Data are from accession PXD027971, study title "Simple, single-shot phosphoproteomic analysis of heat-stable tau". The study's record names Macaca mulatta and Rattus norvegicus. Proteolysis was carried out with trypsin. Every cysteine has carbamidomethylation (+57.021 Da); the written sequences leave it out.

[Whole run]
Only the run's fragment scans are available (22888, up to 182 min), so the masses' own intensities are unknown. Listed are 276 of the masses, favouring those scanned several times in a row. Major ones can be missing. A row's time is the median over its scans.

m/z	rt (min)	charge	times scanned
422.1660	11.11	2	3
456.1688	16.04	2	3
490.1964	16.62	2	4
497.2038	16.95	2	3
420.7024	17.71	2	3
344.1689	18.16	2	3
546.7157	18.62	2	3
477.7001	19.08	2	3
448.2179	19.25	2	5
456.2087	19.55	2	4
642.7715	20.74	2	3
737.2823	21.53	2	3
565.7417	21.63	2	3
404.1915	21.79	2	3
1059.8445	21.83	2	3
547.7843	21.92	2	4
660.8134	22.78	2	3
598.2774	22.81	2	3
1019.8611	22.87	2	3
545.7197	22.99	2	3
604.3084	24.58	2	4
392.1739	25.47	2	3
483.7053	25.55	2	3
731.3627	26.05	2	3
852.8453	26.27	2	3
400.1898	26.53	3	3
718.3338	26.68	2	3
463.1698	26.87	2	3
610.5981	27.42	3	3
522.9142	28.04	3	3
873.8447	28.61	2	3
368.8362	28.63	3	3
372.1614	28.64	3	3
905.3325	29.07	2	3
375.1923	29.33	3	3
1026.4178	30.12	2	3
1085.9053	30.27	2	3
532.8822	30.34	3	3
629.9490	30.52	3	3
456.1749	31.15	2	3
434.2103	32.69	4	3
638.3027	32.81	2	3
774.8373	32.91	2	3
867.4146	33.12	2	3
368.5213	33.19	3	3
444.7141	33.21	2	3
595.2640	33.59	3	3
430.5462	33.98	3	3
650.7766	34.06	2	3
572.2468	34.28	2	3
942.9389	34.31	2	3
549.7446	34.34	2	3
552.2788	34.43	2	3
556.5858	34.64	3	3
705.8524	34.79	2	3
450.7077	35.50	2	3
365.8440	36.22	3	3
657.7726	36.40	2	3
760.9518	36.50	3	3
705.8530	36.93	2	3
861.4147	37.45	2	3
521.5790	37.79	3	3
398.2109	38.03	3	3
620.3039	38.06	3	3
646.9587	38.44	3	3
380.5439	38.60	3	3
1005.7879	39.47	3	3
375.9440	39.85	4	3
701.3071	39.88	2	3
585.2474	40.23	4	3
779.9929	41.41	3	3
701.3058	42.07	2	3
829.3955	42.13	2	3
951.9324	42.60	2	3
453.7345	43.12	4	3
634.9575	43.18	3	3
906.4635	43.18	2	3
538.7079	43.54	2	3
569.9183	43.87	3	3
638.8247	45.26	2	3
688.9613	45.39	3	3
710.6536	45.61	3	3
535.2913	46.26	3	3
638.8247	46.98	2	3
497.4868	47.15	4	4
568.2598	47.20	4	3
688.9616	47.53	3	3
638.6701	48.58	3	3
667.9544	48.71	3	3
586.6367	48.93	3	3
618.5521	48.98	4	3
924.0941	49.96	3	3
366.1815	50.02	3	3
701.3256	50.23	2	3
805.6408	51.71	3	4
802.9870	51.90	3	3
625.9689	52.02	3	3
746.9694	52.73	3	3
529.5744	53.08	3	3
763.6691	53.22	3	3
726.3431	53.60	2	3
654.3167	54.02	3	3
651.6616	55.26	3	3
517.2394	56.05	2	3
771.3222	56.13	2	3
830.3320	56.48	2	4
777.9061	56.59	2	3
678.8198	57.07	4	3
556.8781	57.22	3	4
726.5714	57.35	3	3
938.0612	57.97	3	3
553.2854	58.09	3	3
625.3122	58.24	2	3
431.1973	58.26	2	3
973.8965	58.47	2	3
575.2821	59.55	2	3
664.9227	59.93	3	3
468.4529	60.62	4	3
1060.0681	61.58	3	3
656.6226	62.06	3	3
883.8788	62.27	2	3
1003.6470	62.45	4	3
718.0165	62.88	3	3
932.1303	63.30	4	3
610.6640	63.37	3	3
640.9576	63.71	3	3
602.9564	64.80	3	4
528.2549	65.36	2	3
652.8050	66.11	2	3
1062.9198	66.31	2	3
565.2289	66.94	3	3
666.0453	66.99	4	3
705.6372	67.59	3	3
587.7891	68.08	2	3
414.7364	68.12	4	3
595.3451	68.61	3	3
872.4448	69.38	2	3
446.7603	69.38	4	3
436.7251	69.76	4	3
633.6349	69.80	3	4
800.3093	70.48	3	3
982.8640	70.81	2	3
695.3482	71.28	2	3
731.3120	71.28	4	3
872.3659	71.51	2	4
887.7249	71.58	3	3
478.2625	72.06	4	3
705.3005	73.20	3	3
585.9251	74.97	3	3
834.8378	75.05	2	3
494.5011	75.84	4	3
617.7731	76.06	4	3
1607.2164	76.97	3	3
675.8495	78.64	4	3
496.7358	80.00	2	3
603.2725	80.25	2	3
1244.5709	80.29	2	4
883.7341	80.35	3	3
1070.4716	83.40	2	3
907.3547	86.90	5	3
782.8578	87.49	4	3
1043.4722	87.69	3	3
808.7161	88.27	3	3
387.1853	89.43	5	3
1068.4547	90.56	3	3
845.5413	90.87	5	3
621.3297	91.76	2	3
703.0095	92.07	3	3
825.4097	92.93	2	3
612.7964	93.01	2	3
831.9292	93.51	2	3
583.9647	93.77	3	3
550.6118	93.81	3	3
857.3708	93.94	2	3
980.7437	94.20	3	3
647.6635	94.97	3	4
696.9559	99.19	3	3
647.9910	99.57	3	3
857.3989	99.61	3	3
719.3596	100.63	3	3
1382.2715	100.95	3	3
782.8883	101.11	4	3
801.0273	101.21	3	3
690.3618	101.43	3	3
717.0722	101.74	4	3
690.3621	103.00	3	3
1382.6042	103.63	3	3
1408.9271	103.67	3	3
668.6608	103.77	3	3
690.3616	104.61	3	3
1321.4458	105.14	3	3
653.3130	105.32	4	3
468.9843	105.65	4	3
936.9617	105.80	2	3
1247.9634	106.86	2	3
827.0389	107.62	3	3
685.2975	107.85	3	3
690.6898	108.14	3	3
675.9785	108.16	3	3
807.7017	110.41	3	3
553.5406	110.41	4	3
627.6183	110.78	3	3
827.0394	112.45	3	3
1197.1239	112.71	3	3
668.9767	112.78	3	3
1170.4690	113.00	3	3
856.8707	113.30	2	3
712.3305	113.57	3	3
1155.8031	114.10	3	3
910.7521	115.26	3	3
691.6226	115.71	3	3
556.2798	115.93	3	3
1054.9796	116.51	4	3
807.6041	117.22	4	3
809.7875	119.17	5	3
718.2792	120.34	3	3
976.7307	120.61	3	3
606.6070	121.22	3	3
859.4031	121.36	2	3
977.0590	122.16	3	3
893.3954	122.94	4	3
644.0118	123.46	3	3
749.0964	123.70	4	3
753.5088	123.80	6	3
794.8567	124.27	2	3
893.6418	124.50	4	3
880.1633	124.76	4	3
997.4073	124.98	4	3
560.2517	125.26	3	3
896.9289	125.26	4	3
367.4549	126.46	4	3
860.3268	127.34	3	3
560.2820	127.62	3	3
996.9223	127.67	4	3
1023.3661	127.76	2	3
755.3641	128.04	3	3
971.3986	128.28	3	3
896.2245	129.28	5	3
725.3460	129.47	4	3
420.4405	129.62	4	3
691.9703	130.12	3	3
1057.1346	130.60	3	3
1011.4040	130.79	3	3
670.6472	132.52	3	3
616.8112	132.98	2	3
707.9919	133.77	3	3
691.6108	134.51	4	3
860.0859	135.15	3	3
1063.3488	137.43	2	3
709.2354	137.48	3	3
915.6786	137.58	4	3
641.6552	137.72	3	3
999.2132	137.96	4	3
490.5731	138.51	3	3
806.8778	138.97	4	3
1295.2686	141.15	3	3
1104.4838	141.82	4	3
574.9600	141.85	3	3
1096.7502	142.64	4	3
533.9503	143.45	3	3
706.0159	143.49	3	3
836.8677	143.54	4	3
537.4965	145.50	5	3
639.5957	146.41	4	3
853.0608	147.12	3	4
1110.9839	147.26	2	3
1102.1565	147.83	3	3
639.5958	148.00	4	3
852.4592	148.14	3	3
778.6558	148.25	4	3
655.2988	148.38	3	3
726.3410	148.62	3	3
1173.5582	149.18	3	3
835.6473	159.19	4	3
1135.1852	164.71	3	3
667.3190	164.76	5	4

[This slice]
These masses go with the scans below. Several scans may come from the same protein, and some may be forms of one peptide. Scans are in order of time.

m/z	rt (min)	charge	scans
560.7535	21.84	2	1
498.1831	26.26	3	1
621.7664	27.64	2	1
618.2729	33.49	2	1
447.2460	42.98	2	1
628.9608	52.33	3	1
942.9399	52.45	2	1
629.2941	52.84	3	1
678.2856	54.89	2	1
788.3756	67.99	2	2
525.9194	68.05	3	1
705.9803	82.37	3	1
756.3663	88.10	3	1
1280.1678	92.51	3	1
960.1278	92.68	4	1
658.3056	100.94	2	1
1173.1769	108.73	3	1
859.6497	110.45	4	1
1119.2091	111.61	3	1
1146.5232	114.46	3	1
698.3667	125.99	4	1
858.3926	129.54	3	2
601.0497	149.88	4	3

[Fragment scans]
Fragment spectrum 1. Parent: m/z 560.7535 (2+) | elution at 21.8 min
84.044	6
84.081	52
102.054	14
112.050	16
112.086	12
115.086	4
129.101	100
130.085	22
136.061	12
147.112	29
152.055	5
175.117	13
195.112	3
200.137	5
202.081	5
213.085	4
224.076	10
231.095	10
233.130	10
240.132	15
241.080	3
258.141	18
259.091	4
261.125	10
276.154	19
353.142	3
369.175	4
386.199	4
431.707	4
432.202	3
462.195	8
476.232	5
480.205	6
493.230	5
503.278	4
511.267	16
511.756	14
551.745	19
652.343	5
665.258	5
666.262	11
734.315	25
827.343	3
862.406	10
Peak assignments:
mz,ion
129.101,y1-18
84.081,Imm-K-17
147.112,y1
734.315,y6
130.085,y1-17
276.154,y2
551.745,parent-18^2
258.141,y2-18
102.054,a1
231.095,a2
862.406,y7
84.044,Imm-E-18
476.232,y4
431.707,y7^2
259.091,b2
369.175,b3-18
827.343,b7-18
241.080,b2-18
Best hit: EEKEEAEEK [0.90]

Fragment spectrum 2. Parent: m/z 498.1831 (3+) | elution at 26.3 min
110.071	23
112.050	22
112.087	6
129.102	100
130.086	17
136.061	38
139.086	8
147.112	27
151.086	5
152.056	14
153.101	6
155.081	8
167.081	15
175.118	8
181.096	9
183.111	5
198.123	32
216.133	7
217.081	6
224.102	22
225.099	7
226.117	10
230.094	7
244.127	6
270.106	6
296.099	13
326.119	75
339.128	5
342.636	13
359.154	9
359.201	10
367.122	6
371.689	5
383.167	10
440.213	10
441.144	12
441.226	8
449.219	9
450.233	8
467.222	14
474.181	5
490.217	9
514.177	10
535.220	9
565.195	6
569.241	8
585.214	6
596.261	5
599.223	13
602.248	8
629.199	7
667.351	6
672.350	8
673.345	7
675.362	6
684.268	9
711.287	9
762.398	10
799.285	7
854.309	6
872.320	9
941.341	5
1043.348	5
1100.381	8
Peak assignments: no ion series assigned
Best hit: unassigned

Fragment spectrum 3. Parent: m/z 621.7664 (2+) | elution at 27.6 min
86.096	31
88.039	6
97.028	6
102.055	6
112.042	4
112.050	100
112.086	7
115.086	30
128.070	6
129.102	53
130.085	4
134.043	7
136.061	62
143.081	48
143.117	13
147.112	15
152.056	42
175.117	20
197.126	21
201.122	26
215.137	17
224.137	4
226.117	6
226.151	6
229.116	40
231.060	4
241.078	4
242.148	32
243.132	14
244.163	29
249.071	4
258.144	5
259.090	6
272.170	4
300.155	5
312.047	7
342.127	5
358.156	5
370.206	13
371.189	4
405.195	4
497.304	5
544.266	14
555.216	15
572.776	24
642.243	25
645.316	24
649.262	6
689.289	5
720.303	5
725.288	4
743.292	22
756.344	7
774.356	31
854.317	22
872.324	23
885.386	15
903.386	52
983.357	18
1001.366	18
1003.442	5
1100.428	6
Peak assignments:
mz,ion
129.102,y1-18
143.081,b2
242.148,b3
774.356,y8-98
115.086,a2
244.163,y2
642.243,y6
645.316,y7-98
572.776,parent-98^2
872.324,y8
743.292,y7
854.317,y8-18
983.357,y9-18
1001.366,y9
147.112,y1
555.216,y5
544.266,y6-98
370.206,y4-98
102.055,Imm-E
226.151,y2-18
300.155,AVE internal
358.156,VEE internal
130.085,y1-17
371.189,b4
224.137,b3-18
Best hit: AAVEETSSGS[Phospho]PK [0.95]
Protein: Arginine/serine-rich protein 1 (Rsrp1, Q5U2S0, Rattus norvegicus)

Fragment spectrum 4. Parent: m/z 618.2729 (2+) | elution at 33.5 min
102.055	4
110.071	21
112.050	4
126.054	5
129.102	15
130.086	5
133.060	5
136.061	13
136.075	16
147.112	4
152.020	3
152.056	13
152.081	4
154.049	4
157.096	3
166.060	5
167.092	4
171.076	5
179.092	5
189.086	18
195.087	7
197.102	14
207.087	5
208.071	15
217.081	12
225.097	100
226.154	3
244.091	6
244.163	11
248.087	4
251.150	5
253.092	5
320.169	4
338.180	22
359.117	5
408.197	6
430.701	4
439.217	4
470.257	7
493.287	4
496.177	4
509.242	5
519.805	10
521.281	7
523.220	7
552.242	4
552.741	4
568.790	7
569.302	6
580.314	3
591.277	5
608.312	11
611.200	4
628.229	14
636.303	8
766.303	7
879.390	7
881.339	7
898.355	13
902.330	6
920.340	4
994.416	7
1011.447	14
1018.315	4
Peak assignments:
mz,ion
225.097,b2
338.180,b3
110.071,Imm-H
1011.447,y9
628.229,y5
197.102,a2
898.355,y8
608.312,b6
881.339,y8-17
994.416,y9-17
408.197,GNVH internal
244.091,DQ internal
253.092,HD internal
251.150,HL internal
509.242,b5
133.060,y1
207.087,b2-18
359.117,y3-17
591.277,b6-17
320.169,b3-18
496.177,HDQD internal
248.087,y2
430.701,b8^2
552.741,b10^2 M+1
552.242,b10^2
611.200,y5-17
580.314,a6
Best hit: SHLGNVHDQDN [0.99]
Protein: PEST proteolytic signal-containing nuclear protein (PCNP, F6R4G2, Macaca mulatta)

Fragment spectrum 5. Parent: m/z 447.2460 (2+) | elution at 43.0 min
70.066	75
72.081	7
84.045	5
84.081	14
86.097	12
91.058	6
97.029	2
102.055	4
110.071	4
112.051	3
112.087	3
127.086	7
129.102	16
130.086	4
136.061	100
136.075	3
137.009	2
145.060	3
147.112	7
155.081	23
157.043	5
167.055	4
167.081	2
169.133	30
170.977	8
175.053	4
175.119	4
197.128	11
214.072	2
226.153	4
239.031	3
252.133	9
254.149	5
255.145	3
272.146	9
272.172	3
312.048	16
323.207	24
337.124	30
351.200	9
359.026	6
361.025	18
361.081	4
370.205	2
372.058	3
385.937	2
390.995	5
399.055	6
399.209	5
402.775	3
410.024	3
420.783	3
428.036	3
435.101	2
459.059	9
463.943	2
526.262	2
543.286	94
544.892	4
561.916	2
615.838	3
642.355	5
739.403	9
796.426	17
Peak assignments:
mz,ion
543.286,y5
70.066,Imm-P
323.207,a4
155.081,b2
272.146,y5^2
252.133,b3
351.200,b4
739.403,y7
72.081,Imm-V
127.086,a2
642.355,y6
175.119,y1
272.172,y2
255.145,y2-17
112.087,Imm-R-17
526.262,y5-17
370.205,y7^2
Best hit: GPPVSSPPR [0.70]

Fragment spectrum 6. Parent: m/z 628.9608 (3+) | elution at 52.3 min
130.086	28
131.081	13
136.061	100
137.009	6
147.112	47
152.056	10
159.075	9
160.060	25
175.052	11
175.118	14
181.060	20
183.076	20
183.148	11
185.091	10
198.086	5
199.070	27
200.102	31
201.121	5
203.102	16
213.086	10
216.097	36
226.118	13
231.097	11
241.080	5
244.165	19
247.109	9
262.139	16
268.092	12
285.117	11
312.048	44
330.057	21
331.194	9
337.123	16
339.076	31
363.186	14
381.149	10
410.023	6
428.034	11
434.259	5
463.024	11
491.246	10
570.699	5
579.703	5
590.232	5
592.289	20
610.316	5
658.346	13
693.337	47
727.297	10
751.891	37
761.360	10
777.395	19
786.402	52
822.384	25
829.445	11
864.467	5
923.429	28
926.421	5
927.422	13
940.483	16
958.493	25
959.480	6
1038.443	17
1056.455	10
Peak assignments:
mz,ion
786.402,y15-98^2
147.112,y1
693.337,y6
751.891,y14^2
216.097,b2
130.086,y1-17
923.429,y8
199.070,b2-17
822.384,y7
592.289,y5
262.139,y2
363.186,y3
285.117,b3-98
491.246,y4
198.086,b2-18
864.467,b9-98
Best hit: SQS[Phospho]PLRGGVTETTQTDK [0.99]
Protein: BAG family molecular chaperone regulator 3 (Bag3, A6IA08, Rattus norvegicus)

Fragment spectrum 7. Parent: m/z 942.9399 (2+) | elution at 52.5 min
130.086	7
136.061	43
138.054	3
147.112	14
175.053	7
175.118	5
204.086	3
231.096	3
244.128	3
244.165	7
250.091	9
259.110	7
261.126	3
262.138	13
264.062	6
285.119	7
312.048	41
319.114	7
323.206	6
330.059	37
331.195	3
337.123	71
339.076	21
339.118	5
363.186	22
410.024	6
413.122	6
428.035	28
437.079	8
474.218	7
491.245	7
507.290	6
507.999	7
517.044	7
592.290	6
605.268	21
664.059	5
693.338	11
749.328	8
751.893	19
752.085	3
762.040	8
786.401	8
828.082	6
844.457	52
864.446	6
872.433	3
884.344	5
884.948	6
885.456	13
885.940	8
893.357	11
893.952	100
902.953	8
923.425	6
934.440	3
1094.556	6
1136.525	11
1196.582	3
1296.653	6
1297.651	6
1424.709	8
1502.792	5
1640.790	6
The same neutral mass as scan 6, at another charge and at about the same time. Recurring here: that scan's y1, y2, y3, y4, y5, y6, y8 and y14^2.
Peak assignments:
mz,ion
893.952,parent-98^2
363.186,y3
751.893,y14^2
147.112,y1
262.138,y2
693.338,y6
1136.525,y11
786.401,y15-98^2
749.328,b6
1424.709,b14-98
130.086,y1-17
491.245,y4
285.119,b3-98
474.218,y4-17
1640.790,b16-98
592.290,y5
1297.651,b13-98 M+1
1094.556,b11-98
923.425,y8
1296.653,b13-98
1502.792,y14
244.128,y2-18
Best hit: SQS[Phospho]PLRGGVTETTQTDK [0.80] or S[Phospho]QSPLRGGVTETTQTDK [0.20]
The fragments leave the site open.
Protein: BAG family molecular chaperone regulator 3 (Bag3, A6IA08, Rattus norvegicus)

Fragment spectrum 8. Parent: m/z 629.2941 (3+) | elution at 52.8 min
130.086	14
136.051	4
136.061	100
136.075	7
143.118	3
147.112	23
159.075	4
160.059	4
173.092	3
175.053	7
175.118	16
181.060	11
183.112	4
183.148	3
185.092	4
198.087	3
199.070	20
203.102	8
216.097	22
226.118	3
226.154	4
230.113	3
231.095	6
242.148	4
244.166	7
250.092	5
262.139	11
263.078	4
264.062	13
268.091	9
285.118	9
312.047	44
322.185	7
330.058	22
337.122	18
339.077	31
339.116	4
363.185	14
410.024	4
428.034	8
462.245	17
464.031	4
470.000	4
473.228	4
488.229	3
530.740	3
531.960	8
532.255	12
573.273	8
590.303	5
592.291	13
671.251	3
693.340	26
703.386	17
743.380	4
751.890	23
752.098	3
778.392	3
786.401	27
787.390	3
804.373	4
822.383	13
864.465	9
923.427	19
Peak assignments:
mz,ion
786.401,y15-98^2
693.340,y6
751.890,y14^2
147.112,y1
216.097,b2
199.070,b2-17
923.427,y8
363.185,y3
130.086,y1-17
592.291,y5
822.383,y7
262.139,y2
285.118,b3-98
864.465,b9-98
743.380,y14-17^2
473.228,y4-18
804.373,y7-18
173.092,y3-18^2
198.087,b2-18
Best hit: SQS[Phospho]PLRGGVTETTQTDK selected as M+1 [0.99]
Protein: BAG family molecular chaperone regulator 3 (Bag3, A6IA08, Rattus norvegicus)

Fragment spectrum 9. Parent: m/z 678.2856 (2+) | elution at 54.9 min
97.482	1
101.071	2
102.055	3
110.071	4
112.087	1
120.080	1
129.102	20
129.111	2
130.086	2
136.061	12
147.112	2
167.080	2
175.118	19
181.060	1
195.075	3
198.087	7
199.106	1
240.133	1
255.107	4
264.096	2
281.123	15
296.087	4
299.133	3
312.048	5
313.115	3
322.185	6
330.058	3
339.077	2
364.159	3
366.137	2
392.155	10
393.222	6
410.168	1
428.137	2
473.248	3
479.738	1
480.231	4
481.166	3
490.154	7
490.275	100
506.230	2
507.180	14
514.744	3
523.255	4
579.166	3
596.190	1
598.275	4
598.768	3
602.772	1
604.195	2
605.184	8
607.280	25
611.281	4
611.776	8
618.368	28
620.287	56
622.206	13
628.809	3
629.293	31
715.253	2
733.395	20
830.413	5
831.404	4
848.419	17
Peak assignments:
mz,ion
490.275,y4
629.293,parent-98^2
618.368,y5
733.395,y6
175.118,y1
848.419,y7
393.222,y3
322.185,y2
830.413,y7-18
480.231,y8-17^2
523.255,y9-98^2
473.248,y4-17
195.075,b2-18
101.071,Imm-Q
410.168,b4-98
112.087,Imm-R-17
120.080,Imm-F
479.738,y8-18^2
Best hit: [Gln->pyro-Glu]-QTS[Phospho]QDDKPAFR [0.70] or [Gln->pyro-Glu]-QT[Phospho]SQDDKPAFR [0.30]
The fragments leave the site open.
Protein: Caldesmon 1 (Cald1, A0A8I6GCL3, Rattus norvegicus)

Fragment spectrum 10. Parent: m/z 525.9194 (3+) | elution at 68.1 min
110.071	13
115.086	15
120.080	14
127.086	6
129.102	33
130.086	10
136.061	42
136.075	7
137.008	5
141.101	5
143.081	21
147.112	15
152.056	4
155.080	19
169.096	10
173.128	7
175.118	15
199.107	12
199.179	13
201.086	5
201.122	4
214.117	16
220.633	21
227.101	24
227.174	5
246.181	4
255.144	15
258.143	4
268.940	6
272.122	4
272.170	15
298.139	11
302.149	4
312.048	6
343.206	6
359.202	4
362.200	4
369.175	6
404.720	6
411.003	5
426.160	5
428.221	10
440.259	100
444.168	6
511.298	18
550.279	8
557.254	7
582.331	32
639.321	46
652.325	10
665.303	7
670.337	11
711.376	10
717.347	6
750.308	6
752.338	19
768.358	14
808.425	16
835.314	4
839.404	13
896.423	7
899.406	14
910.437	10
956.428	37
Peak assignments:
mz,ion
440.259,y4
582.331,y6
220.633,y4^2
511.298,y5
808.425,y8
272.170,y2
255.144,y2-17
175.118,y1
199.179,a2
298.139,PEA internal
670.337,b7-98
711.376,y7
896.423,b9-98
404.720,y8^2
369.175,PEAA internal
343.206,y3
750.308,b7-18
227.174,b2
272.122,EAA internal
Best hit: ILTGS[Phospho]SEPEAAPAPR [0.45] or ILTGSS[Phospho]EPEAAPAPR [0.30] or ILT[Phospho]GSSEPEAAPAPR [0.25]
The fragments leave the site open.
Protein: ProSAAS (Pcsk1n, Q9QXU9, Rattus norvegicus)

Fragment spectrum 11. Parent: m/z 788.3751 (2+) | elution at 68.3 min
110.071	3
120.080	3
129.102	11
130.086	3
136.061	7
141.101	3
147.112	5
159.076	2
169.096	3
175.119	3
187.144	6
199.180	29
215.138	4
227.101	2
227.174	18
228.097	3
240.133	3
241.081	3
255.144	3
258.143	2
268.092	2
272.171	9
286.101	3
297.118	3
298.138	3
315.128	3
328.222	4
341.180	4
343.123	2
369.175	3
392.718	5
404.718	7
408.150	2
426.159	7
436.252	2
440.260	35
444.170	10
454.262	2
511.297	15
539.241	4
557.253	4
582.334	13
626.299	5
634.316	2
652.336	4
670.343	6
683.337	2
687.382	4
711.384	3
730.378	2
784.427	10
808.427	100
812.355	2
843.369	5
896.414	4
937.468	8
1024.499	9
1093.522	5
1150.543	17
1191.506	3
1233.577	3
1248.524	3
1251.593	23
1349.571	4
Peak assignments:
mz,ion
808.427,y8
440.260,y4
199.180,a2
1251.593,y13-98
227.174,b2
1150.543,y12-98
511.297,y5
582.334,y6
1024.499,y10
272.171,y2
937.468,y9
404.718,y8^2
670.343,b7-98
187.144,LT-28 internal
1093.522,y11-98
626.299,y13-98^2
1349.571,y13
215.138,LT internal
328.222,b3
175.119,y1
255.144,y2-17
711.384,y7
169.096,AP internal
141.101,AP-28 internal
298.138,PEA internal
1248.524,y12
1191.506,y11
240.133,AAP internal
369.175,PEAA internal
159.076,TG internal
454.262,b5-98
227.101,EP internal
Best hit: ILTGS[Phospho]SEPEAAPAPR [0.98]
Protein: ProSAAS (Pcsk1n, Q9QXU9, Rattus norvegicus)

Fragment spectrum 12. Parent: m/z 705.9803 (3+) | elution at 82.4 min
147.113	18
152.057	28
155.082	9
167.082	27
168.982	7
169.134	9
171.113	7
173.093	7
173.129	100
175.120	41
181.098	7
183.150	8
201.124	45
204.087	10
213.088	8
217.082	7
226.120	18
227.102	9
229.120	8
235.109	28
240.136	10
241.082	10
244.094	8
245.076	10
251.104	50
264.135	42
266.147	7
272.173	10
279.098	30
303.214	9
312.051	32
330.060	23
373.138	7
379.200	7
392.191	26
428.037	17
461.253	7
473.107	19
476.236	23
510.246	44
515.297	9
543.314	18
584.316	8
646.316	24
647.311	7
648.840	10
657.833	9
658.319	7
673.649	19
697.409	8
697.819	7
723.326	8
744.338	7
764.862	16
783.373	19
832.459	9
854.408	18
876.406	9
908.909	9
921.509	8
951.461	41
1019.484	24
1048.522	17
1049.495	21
Peak assignments: no ion series assigned
Best hit: no confident match

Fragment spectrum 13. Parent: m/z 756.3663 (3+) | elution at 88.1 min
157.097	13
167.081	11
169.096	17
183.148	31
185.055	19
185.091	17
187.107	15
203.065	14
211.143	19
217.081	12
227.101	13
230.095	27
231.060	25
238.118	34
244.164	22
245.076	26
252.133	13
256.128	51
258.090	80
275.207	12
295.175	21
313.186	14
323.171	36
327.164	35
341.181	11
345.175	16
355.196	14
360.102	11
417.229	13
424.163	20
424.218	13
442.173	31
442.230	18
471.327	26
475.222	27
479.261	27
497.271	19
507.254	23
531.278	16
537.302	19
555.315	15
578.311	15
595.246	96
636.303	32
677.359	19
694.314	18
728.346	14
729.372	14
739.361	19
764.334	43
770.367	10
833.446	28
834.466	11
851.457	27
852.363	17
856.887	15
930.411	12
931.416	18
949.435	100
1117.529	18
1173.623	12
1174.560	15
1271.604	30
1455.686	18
Peak assignments:
mz,ion
949.435,y9
595.246,y5
258.090,PC internal
256.128,b3-18
323.171,PGPA internal
327.164,b4-18
636.303,y13^2
442.173,PCPS internal
183.148,PI-28 internal
1271.604,y13
230.095,PC-28 internal
475.222,y9^2
851.457,y9-98
507.254,PSPGPA internal
244.164,y2
497.271,y5-98
537.302,b6-18
211.143,PI internal
694.314,y6
442.230,b5
1455.686,y15
931.416,y9-18
1117.529,y11
185.091,PS internal
169.096,b2-18
345.175,b4
555.315,b6
187.107,b2
1174.560,y12
856.887,y17^2
728.346,y15^2
355.196,PSAV internal
313.186,y3-98
424.218,b5-18
157.097,y3-98^2
252.133,PGP internal
1173.623,y13-98
167.081,PS-18 internal
Best hit: VSSAPIPCPSPGPAPSAVPSS[Phospho]PK [0.98]
Protein: BAG family molecular chaperone regulator 3 (Bag3, A6IA08, Rattus norvegicus)

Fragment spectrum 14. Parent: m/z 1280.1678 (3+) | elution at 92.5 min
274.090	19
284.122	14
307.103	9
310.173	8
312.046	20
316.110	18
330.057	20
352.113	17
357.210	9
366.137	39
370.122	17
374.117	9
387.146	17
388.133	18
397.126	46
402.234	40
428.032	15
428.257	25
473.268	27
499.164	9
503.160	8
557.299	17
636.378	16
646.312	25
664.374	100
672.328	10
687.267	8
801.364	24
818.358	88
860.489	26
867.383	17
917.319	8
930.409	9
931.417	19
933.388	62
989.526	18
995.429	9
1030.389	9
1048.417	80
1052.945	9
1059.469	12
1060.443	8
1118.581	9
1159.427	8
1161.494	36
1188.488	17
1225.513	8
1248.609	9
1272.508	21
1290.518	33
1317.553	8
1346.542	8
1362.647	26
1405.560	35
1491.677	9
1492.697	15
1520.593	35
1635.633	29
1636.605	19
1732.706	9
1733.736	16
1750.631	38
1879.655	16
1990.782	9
Peak assignments:
mz,ion
664.374,b6
818.358,y7
1048.417,y9
933.388,y8
1750.631,y15
1161.494,y10
1405.560,y12
1520.593,y13
1290.518,y11
1635.633,y14
1362.647,b12
860.489,b8
646.312,y5
1272.508,y11-18
388.133,EEE internal
989.526,b9
370.122,EEE-18 internal
636.378,a6
1879.655,y16
1052.945,b19-98^2
995.429,b18-98^2
1118.581,b10
374.117,EED internal
1030.389,y9-18
357.210,b3
1491.677,b13
1159.427,b20^2
1346.542,b24-98^2
503.160,EEED internal
Best hit: LKDLGHPVEEEDES[Phospho]GDQEDDDDELDDGDRDQDI selected as M+1 [0.99]
Protein: General vesicular transport factor p115 (Uso1, P41542, Rattus norvegicus)

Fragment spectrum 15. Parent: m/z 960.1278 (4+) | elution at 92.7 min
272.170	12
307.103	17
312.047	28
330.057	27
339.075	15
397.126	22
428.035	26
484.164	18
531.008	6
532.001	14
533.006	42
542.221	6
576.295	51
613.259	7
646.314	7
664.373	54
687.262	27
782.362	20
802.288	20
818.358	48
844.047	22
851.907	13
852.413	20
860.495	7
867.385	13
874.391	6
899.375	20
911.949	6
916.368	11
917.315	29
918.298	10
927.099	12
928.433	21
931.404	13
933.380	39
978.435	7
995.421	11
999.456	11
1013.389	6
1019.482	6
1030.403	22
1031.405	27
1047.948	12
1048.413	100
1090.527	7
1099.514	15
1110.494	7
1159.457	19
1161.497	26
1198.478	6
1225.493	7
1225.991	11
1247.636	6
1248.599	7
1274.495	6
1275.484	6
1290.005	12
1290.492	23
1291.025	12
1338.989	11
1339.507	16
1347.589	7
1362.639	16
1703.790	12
Peak assignments:
mz,ion
1048.413,y9
664.373,b6
818.358,y7
933.380,y8
1031.405,y9-17
1161.497,y10
1030.403,y9-18
1159.457,b20^2
1362.639,b12
1290.005,b23-98^2
1225.991,b22-98^2 M+1
916.368,y8-17
1338.989,b23^2
995.421,b18-98^2
646.314,y5
1225.493,b22-98^2
860.495,b8
1274.495,b22^2
1247.636,b11
Best hit: LKDLGHPVEEEDES[Phospho]GDQEDDDDELDDGDRDQDI [0.90]
Protein: General vesicular transport factor p115 (Uso1, P41542, Rattus norvegicus)

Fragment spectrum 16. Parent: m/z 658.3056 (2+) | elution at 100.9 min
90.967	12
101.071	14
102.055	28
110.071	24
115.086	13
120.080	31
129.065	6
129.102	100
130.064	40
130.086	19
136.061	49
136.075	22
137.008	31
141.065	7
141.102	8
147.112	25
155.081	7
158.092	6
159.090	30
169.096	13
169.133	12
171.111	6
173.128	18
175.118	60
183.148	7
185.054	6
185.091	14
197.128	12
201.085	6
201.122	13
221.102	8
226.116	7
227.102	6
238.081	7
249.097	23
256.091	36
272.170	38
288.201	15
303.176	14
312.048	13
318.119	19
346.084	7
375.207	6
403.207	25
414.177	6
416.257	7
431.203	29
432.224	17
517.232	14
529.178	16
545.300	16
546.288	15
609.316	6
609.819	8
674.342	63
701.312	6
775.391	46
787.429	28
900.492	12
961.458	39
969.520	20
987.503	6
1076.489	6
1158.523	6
Peak assignments:
mz,ion
674.342,y5
175.118,y1
431.203,b4-98
102.055,Imm-E
787.429,y6
110.071,Imm-H
249.097,b2
969.520,y8-98
318.119,b3-98
529.178,b4
288.201,y2
546.288,y4
101.071,Imm-Q
609.819,parent-98^2 M+1
221.102,a2
609.316,parent-98^2
158.092,y1-17
Best hit: [Gln->pyro-Glu]-QHS[Phospho]LLQEELR [0.99]
Protein: Rho guanine nucleotide exchange factor 2 (Arhgef2, Q5FVC2, Rattus norvegicus)

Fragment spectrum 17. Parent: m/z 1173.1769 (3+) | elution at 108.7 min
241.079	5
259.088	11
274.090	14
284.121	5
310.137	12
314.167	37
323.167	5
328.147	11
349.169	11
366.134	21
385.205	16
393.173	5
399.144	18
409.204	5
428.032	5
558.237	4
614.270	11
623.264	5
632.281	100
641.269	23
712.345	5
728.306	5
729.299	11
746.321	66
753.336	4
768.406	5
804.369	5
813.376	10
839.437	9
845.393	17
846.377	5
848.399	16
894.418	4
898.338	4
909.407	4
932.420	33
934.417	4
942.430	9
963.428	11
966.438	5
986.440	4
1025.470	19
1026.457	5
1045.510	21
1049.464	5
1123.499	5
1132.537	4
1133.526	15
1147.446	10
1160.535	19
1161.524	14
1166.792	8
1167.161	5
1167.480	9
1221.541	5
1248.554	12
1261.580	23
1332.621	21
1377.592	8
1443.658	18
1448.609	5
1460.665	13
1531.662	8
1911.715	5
Peak assignments:
mz,ion
632.281,y6
746.321,y7
314.167,b3
932.420,y9
1261.580,y12
1332.621,y13
1045.510,y10
1025.470,b10-98
1160.535,y11
1443.658,y14-17
845.393,y8
385.205,b4
1460.665,y14
310.137,PET-18 internal
349.169,y3
729.299,y7-17
614.270,y6-18
328.147,PET internal
942.430,b9
1531.662,b14-98
1448.609,b13
728.306,y7-18
284.121,PGE internal
712.345,b7
558.237,PETTE internal
Best hit: AELAPETTET[Phospho]PVET[Phospho]PETVQATDLSVNPGEDSK selected as M+2 [0.85] or AELAPETTET[Phospho]PVETPET[Phospho]VQATDLSVNPGEDSK selected as M+2 [0.05]
The fragments leave the site open.
Protein: Proline-rich transmembrane protein 2 (Prrt2, D3ZFB6, Rattus norvegicus)

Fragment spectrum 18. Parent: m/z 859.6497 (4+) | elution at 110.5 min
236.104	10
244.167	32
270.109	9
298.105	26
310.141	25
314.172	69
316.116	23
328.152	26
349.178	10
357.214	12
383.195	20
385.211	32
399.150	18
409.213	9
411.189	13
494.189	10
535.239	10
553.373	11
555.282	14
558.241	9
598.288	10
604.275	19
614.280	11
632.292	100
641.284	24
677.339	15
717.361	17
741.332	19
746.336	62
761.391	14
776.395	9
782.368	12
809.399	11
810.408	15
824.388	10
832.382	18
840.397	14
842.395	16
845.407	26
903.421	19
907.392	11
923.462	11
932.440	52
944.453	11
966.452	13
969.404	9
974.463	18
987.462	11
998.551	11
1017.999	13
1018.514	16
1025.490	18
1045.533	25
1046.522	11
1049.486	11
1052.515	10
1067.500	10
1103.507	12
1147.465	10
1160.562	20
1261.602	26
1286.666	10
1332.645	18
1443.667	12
Peak assignments:
mz,ion
632.292,y6
314.172,b3
746.336,y7
932.440,y9
385.211,b4
845.407,y8
1261.602,y12
328.152,PET internal
1045.533,y10
310.141,PET-18 internal
1160.562,y11
1025.490,b10-98
1332.645,y13
555.282,PETVQ internal
357.214,a4
1443.667,y14-17
614.280,y6-18
349.178,y3
535.239,y5
Best hit: AELAPETTET[Phospho]PVETPETVQATDLSVNPGEDSK [0.40] or AELAPETTETPVET[Phospho]PETVQATDLSVNPGEDSK [0.25] or AELAPETT[Phospho]ETPVETPETVQATDLSVNPGEDSK [0.10] or AELAPET[Phospho]TETPVETPETVQATDLSVNPGEDSK [0.10]
The fragments leave the site open.
Protein: Proline-rich transmembrane protein 2 (Prrt2, D3ZFB6, Rattus norvegicus)

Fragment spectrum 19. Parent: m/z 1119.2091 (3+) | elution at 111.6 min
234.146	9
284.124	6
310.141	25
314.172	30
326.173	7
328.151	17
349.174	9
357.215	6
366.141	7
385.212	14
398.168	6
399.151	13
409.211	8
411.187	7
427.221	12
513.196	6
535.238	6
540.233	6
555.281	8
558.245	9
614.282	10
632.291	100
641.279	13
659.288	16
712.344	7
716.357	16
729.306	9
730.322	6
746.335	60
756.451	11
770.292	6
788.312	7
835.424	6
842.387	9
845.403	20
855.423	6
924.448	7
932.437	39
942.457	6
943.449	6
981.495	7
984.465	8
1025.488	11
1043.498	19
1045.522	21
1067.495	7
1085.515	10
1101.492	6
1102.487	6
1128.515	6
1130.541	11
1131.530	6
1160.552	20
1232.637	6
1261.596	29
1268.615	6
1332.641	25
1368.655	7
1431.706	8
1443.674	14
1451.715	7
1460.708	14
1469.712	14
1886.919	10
Peak assignments:
mz,ion
632.291,y6
746.335,y7
932.437,y9
314.172,b3
1261.596,y12
1332.641,y13
310.141,PET-18 internal
1045.522,y10
845.403,y8
1160.552,y11
1043.498,b10
328.151,PET internal
659.288,PETTET internal
1443.674,y14-17
1460.708,y14
385.212,b4
1469.712,b14
399.151,PGED internal
427.221,ETPV internal
1025.488,b10-18
614.282,y6-18
1886.919,y18
729.306,y7-17
558.245,PETTE internal
234.146,y2
349.174,y3
555.281,PETVQ internal
326.173,PVE internal
924.448,b9-18
1368.655,b13
1451.715,b14-18
942.457,b9
284.124,PGE internal
535.238,y5
357.215,a4
398.168,NPGE internal
Best hit: AELAPETTETPVETPETVQATDLSVNPGEDSK [0.90]
Protein: Proline-rich transmembrane protein 2 (Prrt2, D3ZFB6, Rattus norvegicus)

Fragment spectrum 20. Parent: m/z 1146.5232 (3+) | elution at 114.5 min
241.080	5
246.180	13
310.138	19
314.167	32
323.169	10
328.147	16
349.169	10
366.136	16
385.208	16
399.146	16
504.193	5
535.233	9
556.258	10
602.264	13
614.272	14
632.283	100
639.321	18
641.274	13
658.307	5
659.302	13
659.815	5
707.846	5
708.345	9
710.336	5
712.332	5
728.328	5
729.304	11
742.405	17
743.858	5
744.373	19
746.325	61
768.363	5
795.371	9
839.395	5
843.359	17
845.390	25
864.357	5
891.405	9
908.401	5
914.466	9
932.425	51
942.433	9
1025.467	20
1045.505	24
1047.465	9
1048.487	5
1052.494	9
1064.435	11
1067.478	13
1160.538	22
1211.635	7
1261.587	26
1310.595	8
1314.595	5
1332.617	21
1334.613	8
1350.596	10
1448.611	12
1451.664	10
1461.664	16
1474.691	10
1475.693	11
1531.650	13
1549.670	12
Peak assignments:
mz,ion
632.283,y6
746.325,y7
932.425,y9
314.167,b3
1261.587,y12
845.390,y8
1045.505,y10
1160.538,y11
1332.617,y13
1025.467,b10-98
310.138,PET-18 internal
399.146,PGED internal
385.208,b4
328.147,PET internal
614.272,y6-18
1531.650,b14-18
1549.670,b14
1448.611,b13
729.304,y7-17
1451.664,b14-98
349.169,y3
942.433,b9
795.371,b8-18
535.233,y5
658.307,y13-17^2
1314.595,y13-18
Best hit: AELAPETTET[Phospho]PVETPETVQATDLSVNPGEDSK selected as M+2 [0.60] or AELAPETTET[Phospho]PVETPETVQ[Deamidated]ATDLSVNPGEDSK selected as M+1 [0.25] or AELAPETTETPVET[Phospho]PETVQATDLSVNPGEDSK selected as M+2 [0.05]
Protein: Proline-rich transmembrane protein 2 (Prrt2, D3ZFB6, Rattus norvegicus)

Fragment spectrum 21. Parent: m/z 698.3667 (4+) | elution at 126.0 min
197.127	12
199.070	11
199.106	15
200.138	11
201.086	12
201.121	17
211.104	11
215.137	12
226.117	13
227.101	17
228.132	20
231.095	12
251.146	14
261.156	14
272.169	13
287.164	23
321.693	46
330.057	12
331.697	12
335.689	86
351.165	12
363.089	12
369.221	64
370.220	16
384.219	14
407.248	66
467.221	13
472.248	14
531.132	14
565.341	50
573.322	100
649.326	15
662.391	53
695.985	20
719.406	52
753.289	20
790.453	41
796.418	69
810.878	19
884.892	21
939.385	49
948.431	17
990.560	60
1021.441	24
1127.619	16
Peak assignments:
mz,ion
573.322,b5-98
335.689,b6-98^2
407.248,b3
369.221,y3
990.560,y10
662.391,y6
719.406,y7
565.341,y5
790.453,y8
287.164,b5-98^2
201.121,SI internal
1127.619,y11
251.146,HL internal
384.219,b7-98^2
272.169,y2
226.117,AGP internal
197.127,PV internal
331.697,y6^2
215.137,LT internal
Best hit: RHLPS[Phospho]PPLTQEVDLHSIAGPPVPPR [0.98]
Protein: SOS Ras/Rac guanine nucleotide exchange factor 1 (SOS1, A0A5F7ZNX6, Macaca mulatta)

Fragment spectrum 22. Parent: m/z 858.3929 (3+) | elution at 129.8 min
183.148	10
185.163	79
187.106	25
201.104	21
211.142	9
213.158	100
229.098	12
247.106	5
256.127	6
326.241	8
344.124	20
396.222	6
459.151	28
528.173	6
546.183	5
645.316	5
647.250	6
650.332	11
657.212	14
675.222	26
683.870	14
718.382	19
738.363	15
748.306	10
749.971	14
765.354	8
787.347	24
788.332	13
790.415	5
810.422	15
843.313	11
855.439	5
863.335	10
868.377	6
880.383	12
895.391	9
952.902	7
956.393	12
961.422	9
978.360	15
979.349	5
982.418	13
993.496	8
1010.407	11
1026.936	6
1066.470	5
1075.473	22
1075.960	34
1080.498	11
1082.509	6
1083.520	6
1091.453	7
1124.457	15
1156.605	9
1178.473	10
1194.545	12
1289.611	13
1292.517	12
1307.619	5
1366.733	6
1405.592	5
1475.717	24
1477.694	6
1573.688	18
Peak assignments:
mz,ion
213.158,b2
185.163,a2
459.151,PMDD internal
675.222,PMDDSE internal
187.106,y2
787.347,y14^2
1475.717,y14-98
1075.473,y20-98^2
201.104,PM-28 internal
344.124,PMD internal
1573.688,y14
738.363,y14-98^2
1124.457,y20^2
978.360,y8
749.971,y20^3
1292.517,y11
229.098,PM internal
1194.545,y11-98
880.383,y8-98
650.332,y6-98
1010.407,y18^2
1080.498,y10-98
748.306,y6
863.335,y7
1178.473,y10
183.148,LP-28 internal
895.391,y16^2
961.422,y18-98^2
211.142,LP internal
765.354,y7-98
326.241,b3
1091.453,y9
952.902,y17^2
256.127,y3-98
1026.936,y19-98^2
396.222,PALN internal
1405.592,y12
1307.619,y12-98
546.183,PMDDS internal
Best hit: LVLPMDDSEPALNSLDDTRHS[Phospho]PA [0.95]
Protein: Sodium/hydrogen exchanger 6 (Slc9a6, D3ZJ86, Rattus norvegicus)

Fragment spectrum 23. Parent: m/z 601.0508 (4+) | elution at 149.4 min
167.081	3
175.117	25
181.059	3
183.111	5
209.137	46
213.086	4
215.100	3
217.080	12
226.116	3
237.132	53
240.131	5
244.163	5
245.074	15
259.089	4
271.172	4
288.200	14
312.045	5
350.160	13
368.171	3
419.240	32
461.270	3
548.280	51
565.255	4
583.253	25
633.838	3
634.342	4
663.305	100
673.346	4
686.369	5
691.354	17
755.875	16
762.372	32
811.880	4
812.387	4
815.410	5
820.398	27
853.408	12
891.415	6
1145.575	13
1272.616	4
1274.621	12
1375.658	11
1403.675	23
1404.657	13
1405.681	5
Peak assignments: no ion series assigned
Best hit: not identified

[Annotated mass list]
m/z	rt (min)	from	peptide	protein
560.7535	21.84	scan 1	EEKEEAEEK	-
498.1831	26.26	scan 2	unlabelled	-
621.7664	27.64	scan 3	AAVEETSSGS[Phospho]PK	Rsrp1
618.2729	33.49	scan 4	SHLGNVHDQDN	PCNP
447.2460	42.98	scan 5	GPPVSSPPR (uncertain)	-
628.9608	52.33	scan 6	SQS[Phospho]PLRGGVTETTQTDK	Bag3
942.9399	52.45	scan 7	SQS[Phospho]PLRGGVTETTQTDK (site uncertain)	Bag3
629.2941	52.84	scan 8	SQS[Phospho]PLRGGVTETTQTDK selected as M+1	Bag3
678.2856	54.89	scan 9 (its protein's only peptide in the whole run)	[Gln->pyro-Glu]-QTS[Phospho]QDDKPAFR (site uncertain)	Cald1 (rests on one peptide)
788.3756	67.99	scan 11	ILTGS[Phospho]SEPEAAPAPR	Pcsk1n
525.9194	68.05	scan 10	ILTGS[Phospho]SEPEAAPAPR (site uncertain)	Pcsk1n
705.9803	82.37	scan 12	unlabelled	-
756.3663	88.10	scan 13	VSSAPIPCPSPGPAPSAVPSS[Phospho]PK	Bag3
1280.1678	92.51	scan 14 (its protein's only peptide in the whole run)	LKDLGHPVEEEDES[Phospho]GDQEDDDDELDDGDRDQDI selected as M+1	Uso1 (rests on one peptide)
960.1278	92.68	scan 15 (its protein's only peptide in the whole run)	LKDLGHPVEEEDES[Phospho]GDQEDDDDELDDGDRDQDI	Uso1 (rests on one peptide)
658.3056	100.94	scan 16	[Gln->pyro-Glu]-QHS[Phospho]LLQEELR	Arhgef2
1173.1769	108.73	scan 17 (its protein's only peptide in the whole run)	AELAPETTET[Phospho]PVET[Phospho]PETVQATDLSVNPGEDSK selected as M+2 (site uncertain)	Prrt2 (rests on one peptide)
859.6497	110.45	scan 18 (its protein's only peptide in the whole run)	AELAPETTET[Phospho]PVETPETVQATDLSVNPGEDSK (site uncertain)	Prrt2 (rests on one peptide)
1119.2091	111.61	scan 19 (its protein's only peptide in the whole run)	AELAPETTETPVETPETVQATDLSVNPGEDSK	Prrt2 (rests on one peptide)
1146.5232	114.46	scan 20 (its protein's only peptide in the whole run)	AELAPETTET[Phospho]PVETPETVQATDLSVNPGEDSK selected as M+2 (modification uncertain)	Prrt2 (rests on one peptide)
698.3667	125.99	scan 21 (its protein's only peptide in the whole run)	RHLPS[Phospho]PPLTQEVDLHSIAGPPVPPR	SOS1 (rests on one peptide)
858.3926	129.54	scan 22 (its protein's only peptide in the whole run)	LVLPMDDSEPALNSLDDTRHS[Phospho]PA	Slc9a6 (rests on one peptide)
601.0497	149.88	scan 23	unlabelled	-

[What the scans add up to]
- Scans 6, 7, 8 and 13: 2 peptides of BAG family molecular chaperone regulator 3 (Bag3, A6IA08, Rattus norvegicus). These scans cover residues 136-152 and 368-390 of its 574 residues.